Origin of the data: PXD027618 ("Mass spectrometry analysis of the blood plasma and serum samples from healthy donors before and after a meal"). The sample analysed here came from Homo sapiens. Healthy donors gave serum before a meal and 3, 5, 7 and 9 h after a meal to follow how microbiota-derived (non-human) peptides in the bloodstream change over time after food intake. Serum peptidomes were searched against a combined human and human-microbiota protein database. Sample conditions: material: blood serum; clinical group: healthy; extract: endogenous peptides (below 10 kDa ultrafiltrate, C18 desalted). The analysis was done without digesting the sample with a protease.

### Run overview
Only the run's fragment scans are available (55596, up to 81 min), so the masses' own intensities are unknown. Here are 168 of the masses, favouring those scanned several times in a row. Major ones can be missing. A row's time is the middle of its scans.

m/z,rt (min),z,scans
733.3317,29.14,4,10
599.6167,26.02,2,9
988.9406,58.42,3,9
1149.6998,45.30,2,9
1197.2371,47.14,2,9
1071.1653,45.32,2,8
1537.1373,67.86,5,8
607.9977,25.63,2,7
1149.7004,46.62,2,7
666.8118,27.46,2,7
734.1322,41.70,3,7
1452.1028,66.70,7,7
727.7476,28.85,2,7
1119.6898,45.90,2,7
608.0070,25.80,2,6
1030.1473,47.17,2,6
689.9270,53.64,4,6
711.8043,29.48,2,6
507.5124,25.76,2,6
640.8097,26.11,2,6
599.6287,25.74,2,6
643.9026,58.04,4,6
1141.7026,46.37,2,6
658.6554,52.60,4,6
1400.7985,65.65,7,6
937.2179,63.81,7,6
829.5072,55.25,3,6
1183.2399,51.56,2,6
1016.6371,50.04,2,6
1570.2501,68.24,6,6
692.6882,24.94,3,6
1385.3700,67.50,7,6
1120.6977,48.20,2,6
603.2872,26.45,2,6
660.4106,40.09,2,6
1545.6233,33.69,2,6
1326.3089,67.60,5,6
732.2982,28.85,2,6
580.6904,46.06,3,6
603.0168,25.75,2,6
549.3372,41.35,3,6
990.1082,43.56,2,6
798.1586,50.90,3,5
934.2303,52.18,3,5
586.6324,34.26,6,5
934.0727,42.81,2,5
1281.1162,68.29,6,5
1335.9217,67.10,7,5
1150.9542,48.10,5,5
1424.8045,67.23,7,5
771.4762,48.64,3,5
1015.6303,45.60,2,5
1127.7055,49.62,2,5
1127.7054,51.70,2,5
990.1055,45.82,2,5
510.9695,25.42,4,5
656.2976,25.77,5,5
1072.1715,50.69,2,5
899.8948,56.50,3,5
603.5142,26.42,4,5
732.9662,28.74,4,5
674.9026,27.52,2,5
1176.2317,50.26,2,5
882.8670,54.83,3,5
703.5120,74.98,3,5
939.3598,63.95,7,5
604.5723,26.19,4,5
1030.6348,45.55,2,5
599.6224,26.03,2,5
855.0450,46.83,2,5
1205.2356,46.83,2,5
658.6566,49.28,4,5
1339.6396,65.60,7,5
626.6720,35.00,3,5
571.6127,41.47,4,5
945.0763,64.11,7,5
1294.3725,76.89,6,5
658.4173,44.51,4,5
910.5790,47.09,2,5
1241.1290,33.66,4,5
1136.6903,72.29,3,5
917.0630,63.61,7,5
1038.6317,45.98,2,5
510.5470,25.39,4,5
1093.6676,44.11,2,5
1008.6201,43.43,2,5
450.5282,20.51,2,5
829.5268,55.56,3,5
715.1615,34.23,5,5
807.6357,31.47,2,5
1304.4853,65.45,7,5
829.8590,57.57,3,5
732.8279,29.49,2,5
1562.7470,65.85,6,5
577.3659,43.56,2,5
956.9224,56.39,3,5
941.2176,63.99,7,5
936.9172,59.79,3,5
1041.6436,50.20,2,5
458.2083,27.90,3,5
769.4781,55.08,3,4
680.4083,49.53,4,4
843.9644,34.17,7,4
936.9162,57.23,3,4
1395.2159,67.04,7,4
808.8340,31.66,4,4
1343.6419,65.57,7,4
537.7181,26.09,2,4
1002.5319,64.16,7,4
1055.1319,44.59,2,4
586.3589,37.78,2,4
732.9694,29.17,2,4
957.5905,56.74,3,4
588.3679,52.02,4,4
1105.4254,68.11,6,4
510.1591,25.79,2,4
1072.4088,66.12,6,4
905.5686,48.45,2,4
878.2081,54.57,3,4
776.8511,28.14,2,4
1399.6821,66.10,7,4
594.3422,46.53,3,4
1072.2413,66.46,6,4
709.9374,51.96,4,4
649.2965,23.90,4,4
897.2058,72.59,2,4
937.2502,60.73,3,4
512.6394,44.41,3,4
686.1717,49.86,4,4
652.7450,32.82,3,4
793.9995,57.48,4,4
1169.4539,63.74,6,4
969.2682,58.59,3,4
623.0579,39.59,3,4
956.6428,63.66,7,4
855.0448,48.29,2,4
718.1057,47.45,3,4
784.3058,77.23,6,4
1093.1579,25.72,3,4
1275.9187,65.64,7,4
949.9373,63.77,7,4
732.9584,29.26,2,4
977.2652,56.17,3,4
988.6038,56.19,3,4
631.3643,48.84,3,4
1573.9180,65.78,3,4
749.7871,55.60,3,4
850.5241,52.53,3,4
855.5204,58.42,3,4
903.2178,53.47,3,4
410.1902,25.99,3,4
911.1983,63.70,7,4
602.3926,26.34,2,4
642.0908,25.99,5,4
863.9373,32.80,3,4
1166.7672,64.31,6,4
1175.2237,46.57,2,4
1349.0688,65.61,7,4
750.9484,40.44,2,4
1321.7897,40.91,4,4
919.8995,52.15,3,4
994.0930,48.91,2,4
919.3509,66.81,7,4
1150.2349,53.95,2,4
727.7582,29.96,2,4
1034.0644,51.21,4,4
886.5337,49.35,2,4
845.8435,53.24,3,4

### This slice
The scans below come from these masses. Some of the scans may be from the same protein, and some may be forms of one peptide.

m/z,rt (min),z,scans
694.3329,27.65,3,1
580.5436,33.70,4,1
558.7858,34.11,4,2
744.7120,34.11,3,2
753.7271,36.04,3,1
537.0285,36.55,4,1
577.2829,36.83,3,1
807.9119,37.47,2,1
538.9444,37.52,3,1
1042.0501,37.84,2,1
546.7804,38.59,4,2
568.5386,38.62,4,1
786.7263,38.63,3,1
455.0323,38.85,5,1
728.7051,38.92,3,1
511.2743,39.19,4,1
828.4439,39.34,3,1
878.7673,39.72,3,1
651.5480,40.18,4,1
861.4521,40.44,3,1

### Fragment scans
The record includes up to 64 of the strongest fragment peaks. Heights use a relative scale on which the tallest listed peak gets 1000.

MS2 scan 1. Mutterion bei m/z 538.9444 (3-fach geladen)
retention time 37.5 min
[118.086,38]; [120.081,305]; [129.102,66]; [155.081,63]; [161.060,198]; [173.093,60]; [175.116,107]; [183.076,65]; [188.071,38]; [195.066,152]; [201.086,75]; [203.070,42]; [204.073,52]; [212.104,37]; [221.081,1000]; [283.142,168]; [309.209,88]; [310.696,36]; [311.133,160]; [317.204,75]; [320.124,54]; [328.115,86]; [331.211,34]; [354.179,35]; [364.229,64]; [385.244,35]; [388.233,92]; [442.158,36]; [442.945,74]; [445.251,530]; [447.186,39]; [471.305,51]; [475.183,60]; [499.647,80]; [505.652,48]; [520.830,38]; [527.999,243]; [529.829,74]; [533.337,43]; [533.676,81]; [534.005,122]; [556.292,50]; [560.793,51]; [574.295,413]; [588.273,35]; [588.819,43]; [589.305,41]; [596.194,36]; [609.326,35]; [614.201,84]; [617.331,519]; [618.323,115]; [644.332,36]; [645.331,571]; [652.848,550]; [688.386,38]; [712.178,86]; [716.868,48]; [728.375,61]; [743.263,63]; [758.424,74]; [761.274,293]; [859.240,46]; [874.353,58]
Best hit: (-17.03)-QAGAAGSRMNFRPGVL
Probability correct: 0.90
Protein: Inter-alpha-trypsin inhibitor heavy chain H4 (ITIH4, Q14624)
Explained peaks: y(4) (385.24); y(10)^2 (588.82); y(11)^2 (617.33); y(12)^2 (652.85); b(2) (183.08); b(4) (311.13); y(12)-17^2 (644.33); a(2) (155.08); a(3) (212.10); a(4) (283.14); imm(F) (120.08)

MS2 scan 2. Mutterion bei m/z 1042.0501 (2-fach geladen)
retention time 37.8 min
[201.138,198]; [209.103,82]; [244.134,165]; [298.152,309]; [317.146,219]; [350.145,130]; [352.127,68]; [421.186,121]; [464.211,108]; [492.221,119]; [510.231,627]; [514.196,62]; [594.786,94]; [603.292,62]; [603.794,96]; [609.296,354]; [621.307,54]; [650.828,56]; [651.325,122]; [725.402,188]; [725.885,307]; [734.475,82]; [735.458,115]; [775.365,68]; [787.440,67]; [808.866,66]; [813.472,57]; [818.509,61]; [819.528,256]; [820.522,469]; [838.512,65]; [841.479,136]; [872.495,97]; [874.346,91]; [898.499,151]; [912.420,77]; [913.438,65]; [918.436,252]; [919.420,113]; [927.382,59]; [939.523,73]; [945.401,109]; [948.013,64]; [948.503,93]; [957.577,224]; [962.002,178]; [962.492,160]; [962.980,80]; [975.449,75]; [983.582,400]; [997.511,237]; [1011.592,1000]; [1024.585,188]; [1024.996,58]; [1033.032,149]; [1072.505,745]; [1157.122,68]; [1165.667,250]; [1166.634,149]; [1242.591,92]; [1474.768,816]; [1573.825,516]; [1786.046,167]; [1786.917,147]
Best hit: GVLSSRQLGLPGPPDVPDHAA
Probability correct: 0.99
Protein: Inter-alpha-trypsin inhibitor heavy chain H4 (ITIH4, Q14624)
Explained peaks: y(3) (298.15); y(5) (510.23); y(6) (609.30); y(9) (918.44); y(10) (975.45); y(11) (1072.51); y(13) (1242.59); b(8) (841.48); b(9) (898.50); b(10) (1011.59); b(12) (1165.67); b(16)^2 (787.44); b(19)^2 (962.00); b(20)^2 (997.51); y(5)-18 (492.22); p-18^2 (1033.03); int(PDH) (350.15); int(PGPPD) (464.21)

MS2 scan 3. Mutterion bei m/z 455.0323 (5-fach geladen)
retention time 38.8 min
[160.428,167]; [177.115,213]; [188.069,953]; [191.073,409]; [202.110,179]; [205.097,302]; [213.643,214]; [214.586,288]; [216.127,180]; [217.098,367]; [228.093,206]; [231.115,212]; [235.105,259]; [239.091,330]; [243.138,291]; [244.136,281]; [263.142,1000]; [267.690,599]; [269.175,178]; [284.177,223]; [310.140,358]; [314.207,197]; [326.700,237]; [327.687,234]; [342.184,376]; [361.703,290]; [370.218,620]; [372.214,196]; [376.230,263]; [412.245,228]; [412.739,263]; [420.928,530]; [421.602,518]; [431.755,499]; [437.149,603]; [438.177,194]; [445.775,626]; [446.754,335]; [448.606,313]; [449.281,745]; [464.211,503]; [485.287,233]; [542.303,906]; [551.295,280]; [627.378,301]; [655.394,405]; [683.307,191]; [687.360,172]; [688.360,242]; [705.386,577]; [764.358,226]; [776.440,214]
Best hit: SRQLGLPGPPDVPDHAAYHPF
Probability correct: 0.90
Protein: Inter-alpha-trypsin inhibitor heavy chain H4 (ITIH4, Q14624)
Explained peaks: y(2) (263.14); y(12)^2 (683.31); b(2) (244.14); b(4) (485.29); b(5) (542.30); b(6) (655.39); b(11)-17^2 (551.30)

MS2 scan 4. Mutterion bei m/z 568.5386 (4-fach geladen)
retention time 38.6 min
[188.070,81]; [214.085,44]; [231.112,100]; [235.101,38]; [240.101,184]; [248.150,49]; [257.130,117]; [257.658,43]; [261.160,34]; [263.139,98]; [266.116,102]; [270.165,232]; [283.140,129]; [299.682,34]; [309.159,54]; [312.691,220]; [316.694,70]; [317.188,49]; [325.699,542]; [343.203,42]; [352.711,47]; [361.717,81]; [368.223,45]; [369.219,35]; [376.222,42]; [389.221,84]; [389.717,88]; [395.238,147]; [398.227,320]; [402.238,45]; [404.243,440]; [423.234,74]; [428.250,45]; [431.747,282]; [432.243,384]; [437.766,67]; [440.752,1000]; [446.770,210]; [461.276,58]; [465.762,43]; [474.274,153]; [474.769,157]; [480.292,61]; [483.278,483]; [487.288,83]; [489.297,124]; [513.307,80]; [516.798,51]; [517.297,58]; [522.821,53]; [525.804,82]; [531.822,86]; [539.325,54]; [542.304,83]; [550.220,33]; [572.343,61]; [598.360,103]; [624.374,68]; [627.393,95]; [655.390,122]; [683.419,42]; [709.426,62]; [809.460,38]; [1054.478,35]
The same neutral mass as scan 3, at another charge and at about the same time. The peaks in common include that scan's b(5), b(6) and y(2).
Best hit: SRQLGLPGPPDVPDHAAYHPF
Probability correct: 0.90
Protein: Inter-alpha-trypsin inhibitor heavy chain H4 (ITIH4, Q14624)
Explained peaks: y(2) (263.14); y(9) (1054.48); b(5) (542.30); b(6) (655.39); b(8) (809.46); a(6) (627.39)

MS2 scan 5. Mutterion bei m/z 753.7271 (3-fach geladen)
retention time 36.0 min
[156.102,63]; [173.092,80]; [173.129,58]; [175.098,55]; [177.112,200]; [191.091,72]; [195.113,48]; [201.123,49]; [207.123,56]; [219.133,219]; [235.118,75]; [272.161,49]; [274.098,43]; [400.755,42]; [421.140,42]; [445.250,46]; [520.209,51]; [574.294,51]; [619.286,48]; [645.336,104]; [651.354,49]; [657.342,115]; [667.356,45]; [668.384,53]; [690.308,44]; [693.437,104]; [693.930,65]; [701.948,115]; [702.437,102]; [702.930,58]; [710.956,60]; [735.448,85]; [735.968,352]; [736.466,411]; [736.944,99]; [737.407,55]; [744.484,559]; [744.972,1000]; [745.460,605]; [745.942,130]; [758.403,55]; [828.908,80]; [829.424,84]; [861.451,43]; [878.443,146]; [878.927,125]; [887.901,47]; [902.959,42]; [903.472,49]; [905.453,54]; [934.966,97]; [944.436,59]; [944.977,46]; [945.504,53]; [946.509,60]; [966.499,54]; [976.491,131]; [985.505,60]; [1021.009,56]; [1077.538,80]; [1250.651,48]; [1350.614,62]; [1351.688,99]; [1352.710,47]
Best hit: GSEM(+15.99)VVAGKLQDRGPDVLTATV
Probability correct: 0.90
Protein: Inter-alpha-trypsin inhibitor heavy chain H4 (ITIH4, Q14624)
Explained peaks: y(2) (219.13); b(4) (421.14); b(5) (520.21); b(6) (619.29); b(7) (690.31); b(16)^2 (828.91); b(17)^2 (878.44); b(18)^2 (934.97); b(19)^2 (985.51); b(20)^2 (1021.01); y(2)-18 (201.12); y(3)-18 (272.16); b(19)-18^2 (976.49)

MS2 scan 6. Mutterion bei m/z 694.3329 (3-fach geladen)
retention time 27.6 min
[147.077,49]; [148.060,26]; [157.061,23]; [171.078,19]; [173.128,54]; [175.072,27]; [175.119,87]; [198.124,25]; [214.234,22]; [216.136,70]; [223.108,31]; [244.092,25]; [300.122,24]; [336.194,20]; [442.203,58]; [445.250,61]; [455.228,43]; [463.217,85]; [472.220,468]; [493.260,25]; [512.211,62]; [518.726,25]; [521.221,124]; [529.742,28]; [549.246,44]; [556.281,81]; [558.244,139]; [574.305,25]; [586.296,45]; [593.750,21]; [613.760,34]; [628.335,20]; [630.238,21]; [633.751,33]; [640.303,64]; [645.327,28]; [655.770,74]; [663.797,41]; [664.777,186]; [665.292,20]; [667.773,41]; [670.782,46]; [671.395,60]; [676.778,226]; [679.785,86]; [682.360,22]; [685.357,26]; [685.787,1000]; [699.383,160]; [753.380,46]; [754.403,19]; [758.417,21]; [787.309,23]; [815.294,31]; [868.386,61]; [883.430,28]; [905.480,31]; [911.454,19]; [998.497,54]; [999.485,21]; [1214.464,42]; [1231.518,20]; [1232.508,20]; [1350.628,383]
Best hit: SLDRNLPSDSQDLGQHGLE
Probability correct: 0.90
Protein: Serglycin (SRGN, P10124)
Explained peaks: y(1) (148.06); y(4) (455.23); y(6) (640.30); y(7) (753.38); y(16)^2 (883.43); b(5) (586.30); b(6) (699.38); b(9) (998.50); b(6)-17 (682.36); a(2) (173.13)

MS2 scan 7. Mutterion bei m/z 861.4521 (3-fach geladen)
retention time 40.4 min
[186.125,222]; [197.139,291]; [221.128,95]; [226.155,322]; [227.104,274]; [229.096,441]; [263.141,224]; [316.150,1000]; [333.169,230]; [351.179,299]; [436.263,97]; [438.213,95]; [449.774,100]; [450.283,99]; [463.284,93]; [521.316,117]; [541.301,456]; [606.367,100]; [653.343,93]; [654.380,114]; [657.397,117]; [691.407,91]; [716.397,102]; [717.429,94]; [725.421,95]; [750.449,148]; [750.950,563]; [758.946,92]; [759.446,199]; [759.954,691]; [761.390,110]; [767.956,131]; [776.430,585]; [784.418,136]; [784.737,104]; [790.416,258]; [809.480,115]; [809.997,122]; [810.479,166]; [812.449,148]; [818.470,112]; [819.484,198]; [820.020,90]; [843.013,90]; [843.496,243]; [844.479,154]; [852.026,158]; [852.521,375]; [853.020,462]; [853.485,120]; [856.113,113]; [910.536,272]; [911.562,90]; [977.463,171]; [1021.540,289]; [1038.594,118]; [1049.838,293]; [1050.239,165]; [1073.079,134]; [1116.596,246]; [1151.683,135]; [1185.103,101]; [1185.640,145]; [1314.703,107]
Best hit: NVHSGSTFFKYYLQGAKIPKPEA
Probability correct: 0.90
Protein: Inter-alpha-trypsin inhibitor heavy chain H4 (ITIH4, Q14624)
Explained peaks: y(3) (316.15); y(5) (541.30); y(6) (654.38); y(9) (910.54); y(10) (1038.59); y(11) (1151.68); y(19)^2 (1073.08); y(20)^2 (1116.60); y(21)^2 (1185.10); y(21)^3 (790.42); b(3) (351.18); b(4) (438.21); b(9) (977.46); b(18)^2 (1021.54); b(3)-18 (333.17); a(2) (186.13)

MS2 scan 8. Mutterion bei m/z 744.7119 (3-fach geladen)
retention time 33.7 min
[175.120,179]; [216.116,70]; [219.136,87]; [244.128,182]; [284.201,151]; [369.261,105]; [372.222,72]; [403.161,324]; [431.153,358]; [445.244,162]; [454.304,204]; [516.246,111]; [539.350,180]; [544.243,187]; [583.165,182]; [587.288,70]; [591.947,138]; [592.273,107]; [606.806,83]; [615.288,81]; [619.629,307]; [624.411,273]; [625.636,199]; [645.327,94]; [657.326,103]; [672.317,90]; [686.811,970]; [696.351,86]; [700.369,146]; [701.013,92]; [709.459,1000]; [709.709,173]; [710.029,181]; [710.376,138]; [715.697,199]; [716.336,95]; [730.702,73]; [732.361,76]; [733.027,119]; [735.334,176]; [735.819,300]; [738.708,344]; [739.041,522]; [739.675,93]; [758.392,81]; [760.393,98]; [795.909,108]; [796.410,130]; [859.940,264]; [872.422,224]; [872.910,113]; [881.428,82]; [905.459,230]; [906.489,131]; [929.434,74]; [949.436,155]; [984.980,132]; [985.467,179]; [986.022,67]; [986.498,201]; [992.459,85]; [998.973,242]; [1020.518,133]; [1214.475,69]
Best hit: GWNRQAGAAGSRMNFRPGVLS
Probability correct: 0.90
Protein: Inter-alpha-trypsin inhibitor heavy chain H4 (ITIH4, Q14624)
Explained peaks: y(2) (219.14); y(8)^2 (445.24); y(9) (1020.52); y(13)^2 (696.35); y(15)^2 (760.39); y(16)^2 (795.91); y(17)^2 (859.94); b(12)^2 (606.81); b(13)^2 (672.32); y(19)-18^2 (986.02); y(19)-17^2 (986.50); b(16)-17^2 (872.42); b(18)-17^2 (949.44); b(19)-17^2 (998.97); a(2) (216.12); p-18^3 (738.71); p-17^3 (739.04); y(16)^2 iso1 (796.41)

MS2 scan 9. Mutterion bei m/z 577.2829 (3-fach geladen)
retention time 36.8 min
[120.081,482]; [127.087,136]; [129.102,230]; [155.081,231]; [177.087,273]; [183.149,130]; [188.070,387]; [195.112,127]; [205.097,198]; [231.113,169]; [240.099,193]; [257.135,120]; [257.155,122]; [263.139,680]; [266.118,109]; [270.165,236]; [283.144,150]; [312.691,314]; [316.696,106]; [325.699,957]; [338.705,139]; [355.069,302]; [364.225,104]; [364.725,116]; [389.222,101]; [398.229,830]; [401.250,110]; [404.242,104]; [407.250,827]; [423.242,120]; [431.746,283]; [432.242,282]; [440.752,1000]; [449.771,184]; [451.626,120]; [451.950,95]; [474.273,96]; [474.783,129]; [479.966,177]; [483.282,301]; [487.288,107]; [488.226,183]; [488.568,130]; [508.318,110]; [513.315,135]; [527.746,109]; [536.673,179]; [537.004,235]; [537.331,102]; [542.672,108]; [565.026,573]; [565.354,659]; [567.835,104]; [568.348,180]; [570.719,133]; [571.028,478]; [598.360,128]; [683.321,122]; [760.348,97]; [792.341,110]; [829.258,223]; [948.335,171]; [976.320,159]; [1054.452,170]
Best hit: LPGPPDVPDHAAYHPF
Probability correct: 0.90
Protein: Inter-alpha-trypsin inhibitor heavy chain H4 (ITIH4, Q14624)
Explained peaks: y(2) (263.14); y(9)^2 (527.75); y(12)^2 (683.32); y(14)^2 (760.35); a(2) (183.15); imm(F) (120.08)

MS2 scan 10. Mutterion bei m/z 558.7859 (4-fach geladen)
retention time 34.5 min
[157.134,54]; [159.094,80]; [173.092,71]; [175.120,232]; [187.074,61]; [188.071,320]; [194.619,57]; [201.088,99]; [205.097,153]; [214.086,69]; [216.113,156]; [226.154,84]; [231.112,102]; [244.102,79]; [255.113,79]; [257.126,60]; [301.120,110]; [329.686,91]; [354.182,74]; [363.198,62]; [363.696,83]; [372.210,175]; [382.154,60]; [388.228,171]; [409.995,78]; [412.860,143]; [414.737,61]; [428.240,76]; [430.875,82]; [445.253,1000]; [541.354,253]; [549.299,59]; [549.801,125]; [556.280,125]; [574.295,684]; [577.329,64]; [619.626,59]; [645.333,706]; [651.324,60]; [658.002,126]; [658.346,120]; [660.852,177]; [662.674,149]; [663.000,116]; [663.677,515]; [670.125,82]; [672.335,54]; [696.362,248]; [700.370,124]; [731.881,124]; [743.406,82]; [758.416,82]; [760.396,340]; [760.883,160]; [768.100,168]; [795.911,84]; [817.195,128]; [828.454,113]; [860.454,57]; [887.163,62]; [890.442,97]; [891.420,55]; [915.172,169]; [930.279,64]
The same neutral mass as scan 8, in a different charge state. The peaks in common include that scan's y(8)^2, y(13)^2, y(15)^2 and y(16)^2.
Best hit: GWNRQAGAAGSRMNFRPGVLS
Probability correct: 0.90
Protein: Inter-alpha-trypsin inhibitor heavy chain H4 (ITIH4, Q14624)
Explained peaks: y(7)^2 (388.23); y(8)^2 (445.25); y(12)^2 (660.85); y(13)^2 (696.36); y(14)^2 (731.88); y(15)^2 (760.40); y(16)^2 (795.91); y(19)^3 (663.68); b(13)^2 (672.34); y(7)-17 (758.42); a(2) (216.11); int(QAG) (257.13); imm(W) (159.09)

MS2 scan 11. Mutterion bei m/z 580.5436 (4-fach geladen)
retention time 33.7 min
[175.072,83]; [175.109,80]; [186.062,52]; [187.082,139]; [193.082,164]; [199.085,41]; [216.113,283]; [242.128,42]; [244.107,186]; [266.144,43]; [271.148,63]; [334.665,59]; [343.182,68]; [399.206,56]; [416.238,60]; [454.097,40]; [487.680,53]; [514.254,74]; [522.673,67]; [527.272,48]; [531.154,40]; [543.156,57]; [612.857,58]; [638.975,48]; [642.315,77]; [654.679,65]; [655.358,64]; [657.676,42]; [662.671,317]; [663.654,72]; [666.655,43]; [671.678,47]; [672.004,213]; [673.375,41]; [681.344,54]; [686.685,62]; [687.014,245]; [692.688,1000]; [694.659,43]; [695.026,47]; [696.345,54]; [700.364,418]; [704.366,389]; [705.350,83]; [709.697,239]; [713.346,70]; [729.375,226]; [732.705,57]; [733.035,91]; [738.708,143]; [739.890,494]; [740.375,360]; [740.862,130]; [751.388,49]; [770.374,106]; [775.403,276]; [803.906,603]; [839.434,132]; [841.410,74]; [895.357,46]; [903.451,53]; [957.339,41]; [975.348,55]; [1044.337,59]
Compared with scan 10, the neutral mass is about 87.03 Da heavier. Moved by the same mass, divided by the ion's charge: that scan's y(12)^2 to 704.37 (y(13)^2 here), y(13)^2 to 739.89 (y(14)^2 here), y(14)^2 to 775.40 (y(15)^2 here), y(15)^2 to 803.91 (y(16)^2 here), y(16)^2 to 839.43 (y(17)^2 here).
Best hit: GWNRQAGAAGSRMNFRPGVLSS
Probability correct: 0.99
Protein: Inter-alpha-trypsin inhibitor heavy chain H4 (ITIH4, Q14624)
Explained peaks: y(2) (193.08); y(13)^2 (704.37); y(14)^2 (739.89); y(15)^2 (775.40); y(16)^2 (803.91); y(17)^2 (839.43); y(18)^2 (903.45); y(19)^3 (654.68); y(20)^3 (692.69); b(2) (244.11); b(4) (514.25); b(5) (642.32); b(6) (713.35); b(7) (770.37); b(8) (841.41); b(18)^3 (638.98); b(19)^3 (672.00); b(20)^3 (709.70); b(21)^3 (738.71); y(2)-18 (175.07); a(2) (216.11)

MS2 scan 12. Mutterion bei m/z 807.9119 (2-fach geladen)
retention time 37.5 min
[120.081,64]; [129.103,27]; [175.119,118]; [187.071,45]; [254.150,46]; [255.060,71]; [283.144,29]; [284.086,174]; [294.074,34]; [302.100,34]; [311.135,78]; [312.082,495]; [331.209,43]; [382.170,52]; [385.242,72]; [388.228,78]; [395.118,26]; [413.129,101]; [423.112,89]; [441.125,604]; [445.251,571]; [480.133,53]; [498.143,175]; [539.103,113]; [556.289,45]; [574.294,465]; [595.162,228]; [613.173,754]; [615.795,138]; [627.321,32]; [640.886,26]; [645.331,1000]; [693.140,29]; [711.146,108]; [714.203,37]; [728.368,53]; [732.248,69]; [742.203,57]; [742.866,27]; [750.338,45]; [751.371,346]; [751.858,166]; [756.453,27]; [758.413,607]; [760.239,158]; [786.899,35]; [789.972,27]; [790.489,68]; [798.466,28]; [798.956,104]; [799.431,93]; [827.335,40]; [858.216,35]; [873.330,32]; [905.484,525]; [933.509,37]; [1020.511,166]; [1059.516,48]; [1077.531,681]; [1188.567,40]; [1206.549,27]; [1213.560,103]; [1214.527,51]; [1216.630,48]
Best hit: (-17.03)-QAGAAGSRMNFRPGVL
Probability correct: 0.90
Protein: Inter-alpha-trypsin inhibitor heavy chain H4 (ITIH4, Q14624)
Explained peaks: y(4) (385.24); y(8) (933.51); b(4) (311.14); b(5) (382.17); b(12)^2 (615.80); y(11)-17 (1216.63); b(12)-17 (1213.56); imm(F) (120.08)

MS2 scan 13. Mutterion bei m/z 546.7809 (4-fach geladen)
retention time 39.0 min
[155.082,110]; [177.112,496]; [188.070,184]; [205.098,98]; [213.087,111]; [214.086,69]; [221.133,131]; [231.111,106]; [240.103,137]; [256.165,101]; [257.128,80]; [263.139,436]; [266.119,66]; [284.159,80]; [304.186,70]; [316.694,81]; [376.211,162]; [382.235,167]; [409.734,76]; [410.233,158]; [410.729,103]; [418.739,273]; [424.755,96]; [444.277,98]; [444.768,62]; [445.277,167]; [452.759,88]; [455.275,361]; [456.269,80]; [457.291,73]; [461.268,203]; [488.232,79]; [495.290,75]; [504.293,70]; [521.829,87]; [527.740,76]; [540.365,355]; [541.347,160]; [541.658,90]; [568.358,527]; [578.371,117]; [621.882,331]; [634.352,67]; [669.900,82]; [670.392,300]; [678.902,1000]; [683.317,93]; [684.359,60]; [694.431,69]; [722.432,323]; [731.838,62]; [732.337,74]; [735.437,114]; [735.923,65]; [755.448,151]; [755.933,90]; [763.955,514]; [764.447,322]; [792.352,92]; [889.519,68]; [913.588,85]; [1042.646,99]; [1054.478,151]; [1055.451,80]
Relative to scan 3, this peptide measures about 87.03 Da lighter. Shared peaks include scan 3's y(2) and y(12)^2. Moved by the same mass: that scan's b(5) to 455.28 (b(4) here), b(6) to 568.36 (b(5) here).
Best hit: RQLGLPGPPDVPDHAAYHPF
Probability correct: 0.90
Protein: Inter-alpha-trypsin inhibitor heavy chain H4 (ITIH4, Q14624)
Explained peaks: y(2) (263.14); y(9) (1054.48); y(9)^2 (527.74); y(12)^2 (683.32); y(13)^2 (731.84); y(13)^3 (488.23); b(4) (455.28); b(5) (568.36); b(7) (722.43); a(5) (540.37); y(13)^2 iso1 (732.34)

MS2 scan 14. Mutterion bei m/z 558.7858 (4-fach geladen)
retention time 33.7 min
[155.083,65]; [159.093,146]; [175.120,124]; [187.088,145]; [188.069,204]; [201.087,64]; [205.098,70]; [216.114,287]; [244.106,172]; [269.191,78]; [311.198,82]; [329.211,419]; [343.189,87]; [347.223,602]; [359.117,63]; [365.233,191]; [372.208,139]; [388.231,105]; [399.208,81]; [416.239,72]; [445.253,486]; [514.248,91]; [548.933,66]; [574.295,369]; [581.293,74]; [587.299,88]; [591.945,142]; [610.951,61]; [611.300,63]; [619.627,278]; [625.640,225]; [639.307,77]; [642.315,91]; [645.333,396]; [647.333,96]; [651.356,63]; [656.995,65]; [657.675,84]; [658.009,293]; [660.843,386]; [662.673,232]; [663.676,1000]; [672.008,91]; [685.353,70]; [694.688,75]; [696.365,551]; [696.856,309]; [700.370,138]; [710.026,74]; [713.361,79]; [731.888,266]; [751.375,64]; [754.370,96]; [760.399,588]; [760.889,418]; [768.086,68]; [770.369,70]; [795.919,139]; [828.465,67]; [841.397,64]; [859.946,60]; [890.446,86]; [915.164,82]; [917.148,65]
Same neutral mass as scan 8, at another charge and at about the same time. Shared peaks include scan 8's y(8)^2, y(13)^2, y(15)^2, y(16)^2 and y(17)^2.
Best hit: GWNRQAGAAGSRMNFRPGVLS
Probability correct: 0.99
Protein: Inter-alpha-trypsin inhibitor heavy chain H4 (ITIH4, Q14624)
Explained peaks: y(7)^2 (388.23); y(8)^2 (445.25); y(12)^2 (660.84); y(13)^2 (696.37); y(14)^2 (731.89); y(15)^2 (760.40); y(16)^2 (795.92); y(17)^2 (859.95); y(19)^3 (663.68); b(2) (244.11); b(4) (514.25); b(5) (642.32); b(6) (713.36); b(7) (770.37); b(8) (841.40); b(19)^3 (672.01); y(15)-18^2 (751.38); a(2) (216.11); a(6) (685.35); int(PG) (155.08); imm(W) (159.09)

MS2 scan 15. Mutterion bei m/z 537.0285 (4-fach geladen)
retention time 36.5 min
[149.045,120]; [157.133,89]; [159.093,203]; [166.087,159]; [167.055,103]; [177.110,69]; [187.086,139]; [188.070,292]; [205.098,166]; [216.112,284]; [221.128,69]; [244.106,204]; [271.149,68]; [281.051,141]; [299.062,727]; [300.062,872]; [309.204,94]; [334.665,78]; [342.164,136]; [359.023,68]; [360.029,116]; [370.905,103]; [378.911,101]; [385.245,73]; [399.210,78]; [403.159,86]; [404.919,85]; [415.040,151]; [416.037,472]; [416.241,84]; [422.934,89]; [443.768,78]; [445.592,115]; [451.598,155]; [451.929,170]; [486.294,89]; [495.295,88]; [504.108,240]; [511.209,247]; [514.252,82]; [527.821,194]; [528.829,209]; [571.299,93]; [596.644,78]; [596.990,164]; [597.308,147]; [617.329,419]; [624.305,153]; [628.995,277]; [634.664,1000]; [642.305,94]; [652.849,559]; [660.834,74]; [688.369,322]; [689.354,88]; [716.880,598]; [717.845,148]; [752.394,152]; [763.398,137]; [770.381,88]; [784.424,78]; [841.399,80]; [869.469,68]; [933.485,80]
Relative to scan 8, this peptide measures about 87.03 Da lighter. Shifted by that mass, divided by the ion's charge: scan 8's y(9) to 933.49 (y(8) here), y(13)^2 to 652.85 (y(12)^2 here), y(15)^2 to 716.88 (y(14)^2 here), y(16)^2 to 752.39 (y(15)^2 here).
Best hit: GWNRQAGAAGSRMNFRPGVL
Probability correct: 0.99
Protein: Inter-alpha-trypsin inhibitor heavy chain H4 (ITIH4, Q14624)
Explained peaks: y(4) (385.25); y(8) (933.49); y(11)^2 (617.33); y(12)^2 (652.85); y(13)^2 (688.37); y(14)^2 (716.88); y(15)^2 (752.39); y(17)^3 (596.64); y(18)^3 (634.66); b(2) (244.11); b(4) (514.25); b(5) (642.31); b(7) (770.38); b(8) (841.40); b(5)-18 (624.31); a(2) (216.11); int(NRQ) (399.21); imm(W) (159.09)

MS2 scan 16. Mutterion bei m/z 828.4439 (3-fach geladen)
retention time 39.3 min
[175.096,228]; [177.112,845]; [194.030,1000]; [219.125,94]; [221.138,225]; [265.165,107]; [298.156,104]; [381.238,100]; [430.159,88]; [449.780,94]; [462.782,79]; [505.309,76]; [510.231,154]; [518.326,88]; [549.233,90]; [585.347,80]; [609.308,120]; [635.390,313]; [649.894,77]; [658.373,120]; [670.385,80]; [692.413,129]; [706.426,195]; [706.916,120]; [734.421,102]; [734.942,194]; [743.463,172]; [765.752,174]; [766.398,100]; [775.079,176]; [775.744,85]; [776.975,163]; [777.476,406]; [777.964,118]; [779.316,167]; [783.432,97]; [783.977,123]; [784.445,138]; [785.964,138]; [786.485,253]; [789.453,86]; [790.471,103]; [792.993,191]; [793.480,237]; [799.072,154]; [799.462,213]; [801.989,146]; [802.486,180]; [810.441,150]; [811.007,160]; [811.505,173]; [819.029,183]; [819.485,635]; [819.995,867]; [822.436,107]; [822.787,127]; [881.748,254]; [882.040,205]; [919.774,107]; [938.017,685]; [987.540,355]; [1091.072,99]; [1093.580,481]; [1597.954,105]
Relative to scan 2, this peptide measures about 400.22 Da heavier. Recurring here: that scan's y(3), y(5) and y(6). Moved by the same mass, divided by the ion's charge: scan 2's b(16)^2 to 987.54 (b(19)^2 here).
Best hit: FRPGVLSSRQLGLPGPPDVPDHAA
Probability correct: 0.60
Other contenders: something unlisted (confidence 0.40)
Protein: Inter-alpha-trypsin inhibitor heavy chain H4 (ITIH4, Q14624), if the peptide is right
Explained peaks: y(3) (298.16); y(5) (510.23); y(6) (609.31); b(13)^2 (706.43); b(18)^2 (938.02); b(19)^2 (987.54); b(21)^2 (1093.58); p-18^3 (822.44)

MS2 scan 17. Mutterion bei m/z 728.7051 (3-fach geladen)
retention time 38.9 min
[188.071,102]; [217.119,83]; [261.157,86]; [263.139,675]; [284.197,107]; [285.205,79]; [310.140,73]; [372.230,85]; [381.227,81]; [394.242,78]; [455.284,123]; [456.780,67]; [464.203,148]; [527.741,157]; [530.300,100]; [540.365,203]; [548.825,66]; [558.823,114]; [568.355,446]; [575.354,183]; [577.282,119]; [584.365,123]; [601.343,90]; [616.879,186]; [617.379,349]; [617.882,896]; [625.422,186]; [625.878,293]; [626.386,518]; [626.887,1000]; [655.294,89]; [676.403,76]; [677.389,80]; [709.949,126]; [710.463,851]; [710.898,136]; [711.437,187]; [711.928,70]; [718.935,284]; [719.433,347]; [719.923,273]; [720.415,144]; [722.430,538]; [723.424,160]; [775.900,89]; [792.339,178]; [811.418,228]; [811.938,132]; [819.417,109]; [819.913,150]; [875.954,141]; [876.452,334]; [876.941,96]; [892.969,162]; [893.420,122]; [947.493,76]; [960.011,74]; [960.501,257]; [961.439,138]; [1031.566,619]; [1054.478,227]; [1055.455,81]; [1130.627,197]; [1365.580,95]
The same neutral mass as scan 13, in a different charge state and at about the same time. The peaks in common include that scan's b(5), b(7), y(2), y(9) and y(9)^2.
Best hit: RQLGLPGPPDVPDHAAYHPF
Probability correct: 0.90
Protein: Inter-alpha-trypsin inhibitor heavy chain H4 (ITIH4, Q14624)
Explained peaks: y(2) (263.14); y(9) (1054.48); y(9)^2 (527.74); y(10)^2 (577.28); b(5) (568.36); b(7) (722.43); b(10) (1031.57); b(11) (1130.63); b(15)^2 (775.90); b(16)^2 (811.42); b(17)^2 (892.97); b(3)-17 (381.23); a(5) (540.37); int(LGL) (284.20); int(PPD) (310.14)

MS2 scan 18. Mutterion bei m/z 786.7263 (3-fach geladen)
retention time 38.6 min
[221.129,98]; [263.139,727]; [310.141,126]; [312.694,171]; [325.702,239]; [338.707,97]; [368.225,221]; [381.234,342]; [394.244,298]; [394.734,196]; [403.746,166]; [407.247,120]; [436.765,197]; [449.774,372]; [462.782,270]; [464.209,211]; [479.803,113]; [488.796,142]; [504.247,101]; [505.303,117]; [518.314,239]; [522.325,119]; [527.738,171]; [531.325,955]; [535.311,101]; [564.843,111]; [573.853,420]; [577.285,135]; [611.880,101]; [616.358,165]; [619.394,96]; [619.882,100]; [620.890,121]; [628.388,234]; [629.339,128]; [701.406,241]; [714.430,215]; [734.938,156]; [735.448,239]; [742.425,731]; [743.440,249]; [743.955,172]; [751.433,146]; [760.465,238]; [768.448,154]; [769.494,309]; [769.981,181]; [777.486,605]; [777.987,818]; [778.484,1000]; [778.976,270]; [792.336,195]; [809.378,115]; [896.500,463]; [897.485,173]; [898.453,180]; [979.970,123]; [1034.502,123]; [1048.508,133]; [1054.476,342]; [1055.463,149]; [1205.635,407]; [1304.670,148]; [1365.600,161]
Against scan 4, the neutral mass is about 87.03 Da heavier. The peaks in common include scan 4's y(2) and y(9). Shifted by that mass: scan 4's b(5) to 629.34 (b(6) here), b(6) to 742.43 (b(7) here), b(8) to 896.50 (b(9) here).
Best hit: SSRQLGLPGPPDVPDHAAYHPF
Probability correct: 0.90
Protein: Inter-alpha-trypsin inhibitor heavy chain H4 (ITIH4, Q14624)
Explained peaks: y(2) (263.14); y(9) (1054.48); y(9)^2 (527.74); y(10)^2 (577.29); y(12) (1365.60); b(6) (629.34); b(7) (742.43); b(9) (896.50); b(12) (1205.64); b(13) (1304.67); b(18)^2 (898.45); b(19)^2 (979.97); b(20)^2 (1048.51); a(7) (714.43); int(PPD) (310.14)

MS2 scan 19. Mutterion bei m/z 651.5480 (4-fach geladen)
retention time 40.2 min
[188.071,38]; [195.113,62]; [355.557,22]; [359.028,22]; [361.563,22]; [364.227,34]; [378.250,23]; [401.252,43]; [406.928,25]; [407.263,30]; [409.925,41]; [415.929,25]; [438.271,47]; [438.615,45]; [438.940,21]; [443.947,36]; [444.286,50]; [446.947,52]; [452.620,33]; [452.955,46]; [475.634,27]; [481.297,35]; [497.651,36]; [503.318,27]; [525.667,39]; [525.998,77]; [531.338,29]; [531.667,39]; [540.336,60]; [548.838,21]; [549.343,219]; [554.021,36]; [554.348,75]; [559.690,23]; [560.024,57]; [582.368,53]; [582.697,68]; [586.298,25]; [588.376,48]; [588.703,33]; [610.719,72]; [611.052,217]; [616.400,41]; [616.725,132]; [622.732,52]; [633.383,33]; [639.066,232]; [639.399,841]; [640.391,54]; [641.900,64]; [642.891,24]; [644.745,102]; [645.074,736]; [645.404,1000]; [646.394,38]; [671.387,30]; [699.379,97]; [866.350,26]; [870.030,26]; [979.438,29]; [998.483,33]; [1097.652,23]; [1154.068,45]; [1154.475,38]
Relative to scan 6, the neutral mass is about 522.19 Da heavier. Recurring here: scan 6's b(5), b(6) and b(9).
Best hit: SLDRNLPSDSQDLGQHGLEEDFM
Probability correct: 0.60
Other contenders: something unlisted (confidence 0.40)
Protein: Serglycin (SRGN, P10124), if the peptide is right
Explained peaks: b(5) (586.30); b(6) (699.38); b(9) (998.48); a(6) (671.39)

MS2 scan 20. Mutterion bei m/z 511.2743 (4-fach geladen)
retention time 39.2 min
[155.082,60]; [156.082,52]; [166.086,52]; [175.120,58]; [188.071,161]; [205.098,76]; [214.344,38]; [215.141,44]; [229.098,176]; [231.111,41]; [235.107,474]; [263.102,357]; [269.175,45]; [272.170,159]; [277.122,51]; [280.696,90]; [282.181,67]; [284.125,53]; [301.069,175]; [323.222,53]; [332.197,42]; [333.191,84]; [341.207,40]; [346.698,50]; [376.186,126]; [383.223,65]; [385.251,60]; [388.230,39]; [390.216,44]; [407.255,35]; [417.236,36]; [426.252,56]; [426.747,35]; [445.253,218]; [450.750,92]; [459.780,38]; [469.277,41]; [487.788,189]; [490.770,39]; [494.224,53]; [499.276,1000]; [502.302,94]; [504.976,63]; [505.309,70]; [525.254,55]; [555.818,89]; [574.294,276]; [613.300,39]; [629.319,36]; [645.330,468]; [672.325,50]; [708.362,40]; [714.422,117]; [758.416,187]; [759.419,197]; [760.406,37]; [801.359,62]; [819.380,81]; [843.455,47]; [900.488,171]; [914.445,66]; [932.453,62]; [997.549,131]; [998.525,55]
Best hit: EKGPMFELLPGESNKIPR
Probability correct: 0.99
Protein: Serglycin (SRGN, P10124)
Explained peaks: y(1) (175.12); y(2) (272.17); y(3) (385.25); y(6) (714.42); y(7) (843.46); y(8) (900.49); y(8)^2 (450.75); y(9) (997.55); y(9)^2 (499.28); y(9)^3 (333.19); y(10)^2 (555.82); b(7) (819.38); b(8) (932.45); y(9)-17^2 (490.77); b(5)-18 (525.25); b(6)-18 (672.33); b(7)-18 (801.36); b(8)-18 (914.45); int(PGE) (284.13)

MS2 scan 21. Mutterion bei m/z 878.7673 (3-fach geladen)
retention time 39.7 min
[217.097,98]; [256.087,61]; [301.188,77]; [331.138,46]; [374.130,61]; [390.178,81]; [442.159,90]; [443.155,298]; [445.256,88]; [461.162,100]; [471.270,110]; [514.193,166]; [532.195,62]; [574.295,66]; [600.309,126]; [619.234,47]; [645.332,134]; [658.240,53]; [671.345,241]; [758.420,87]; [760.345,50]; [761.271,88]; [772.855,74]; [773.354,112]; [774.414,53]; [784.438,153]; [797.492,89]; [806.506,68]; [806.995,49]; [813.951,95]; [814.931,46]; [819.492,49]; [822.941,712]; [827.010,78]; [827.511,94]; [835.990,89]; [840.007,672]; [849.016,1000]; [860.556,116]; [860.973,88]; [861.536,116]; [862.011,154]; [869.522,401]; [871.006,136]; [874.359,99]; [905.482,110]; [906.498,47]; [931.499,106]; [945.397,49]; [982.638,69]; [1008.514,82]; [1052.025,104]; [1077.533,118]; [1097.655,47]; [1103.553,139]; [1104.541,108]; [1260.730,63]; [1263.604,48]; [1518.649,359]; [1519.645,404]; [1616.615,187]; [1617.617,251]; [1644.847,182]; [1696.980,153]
Best hit: (-17.03)-QDFSASGWQPGTEYDNVVLKKGPK
Probability correct: 0.90
Protein: Docking protein 2 (DOK2, O60496)
Explained peaks: y(3) (301.19); y(9) (982.64); y(10) (1097.66); y(11) (1260.73); y(14)^2 (774.41); y(15) (1644.85); y(15)^2 (822.94); y(18)^2 (1008.51); y(19)^2 (1052.03); b(3) (374.13); b(4) (461.16); b(5) (532.20); b(6) (619.23); y(15)-18^2 (813.95); b(4)-18 (443.16); b(5)-18 (514.19); b(7)-18 (658.24); int(SGW) (331.14)

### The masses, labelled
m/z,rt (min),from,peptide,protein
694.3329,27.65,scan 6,SLDRNLPSDSQDLGQHGLE,SRGN
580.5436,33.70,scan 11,GWNRQAGAAGSRMNFRPGVLSS,ITIH4
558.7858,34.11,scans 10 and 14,GWNRQAGAAGSRMNFRPGVLS,ITIH4
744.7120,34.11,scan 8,GWNRQAGAAGSRMNFRPGVLS,ITIH4
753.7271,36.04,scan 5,GSEM(+15.99)VVAGKLQDRGPDVLTATV,ITIH4
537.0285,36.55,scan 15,GWNRQAGAAGSRMNFRPGVL,ITIH4
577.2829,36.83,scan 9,LPGPPDVPDHAAYHPF,ITIH4
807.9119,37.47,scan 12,(-17.03)-QAGAAGSRMNFRPGVL,ITIH4
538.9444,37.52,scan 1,(-17.03)-QAGAAGSRMNFRPGVL,ITIH4
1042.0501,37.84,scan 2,GVLSSRQLGLPGPPDVPDHAA,ITIH4
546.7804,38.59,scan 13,RQLGLPGPPDVPDHAAYHPF,ITIH4
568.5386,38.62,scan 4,SRQLGLPGPPDVPDHAAYHPF,ITIH4
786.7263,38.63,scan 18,SSRQLGLPGPPDVPDHAAYHPF,ITIH4
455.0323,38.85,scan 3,SRQLGLPGPPDVPDHAAYHPF,ITIH4
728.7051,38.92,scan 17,RQLGLPGPPDVPDHAAYHPF,ITIH4
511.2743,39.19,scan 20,EKGPMFELLPGESNKIPR,SRGN
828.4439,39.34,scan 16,FRPGVLSSRQLGLPGPPDVPDHAA (uncertain),"ITIH4, if the peptide is right"
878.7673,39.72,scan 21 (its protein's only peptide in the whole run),(-17.03)-QDFSASGWQPGTEYDNVVLKKGPK,DOK2 (rests on one peptide)
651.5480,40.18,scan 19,SLDRNLPSDSQDLGQHGLEEDFM (uncertain),"SRGN, if the peptide is right"
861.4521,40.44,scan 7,NVHSGSTFFKYYLQGAKIPKPEA,ITIH4

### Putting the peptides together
- Scans 1, 2, 3, 4, 5, 7, 8, 9, 10, 11, 12, 13, 14, 15, 17 and 18: 11 peptides of Inter-alpha-trypsin inhibitor heavy chain H4 (ITIH4, Q14624). These scans cover residues 488-509, 617-639 and 646-687 of its 930 residues. Scan 16 may belong here too.
- Scans 6 and 20: 2 peptides of Serglycin (SRGN, P10124). These scans cover residues 52-69 and 135-153 of its 158 residues. Scan 19 may belong here too.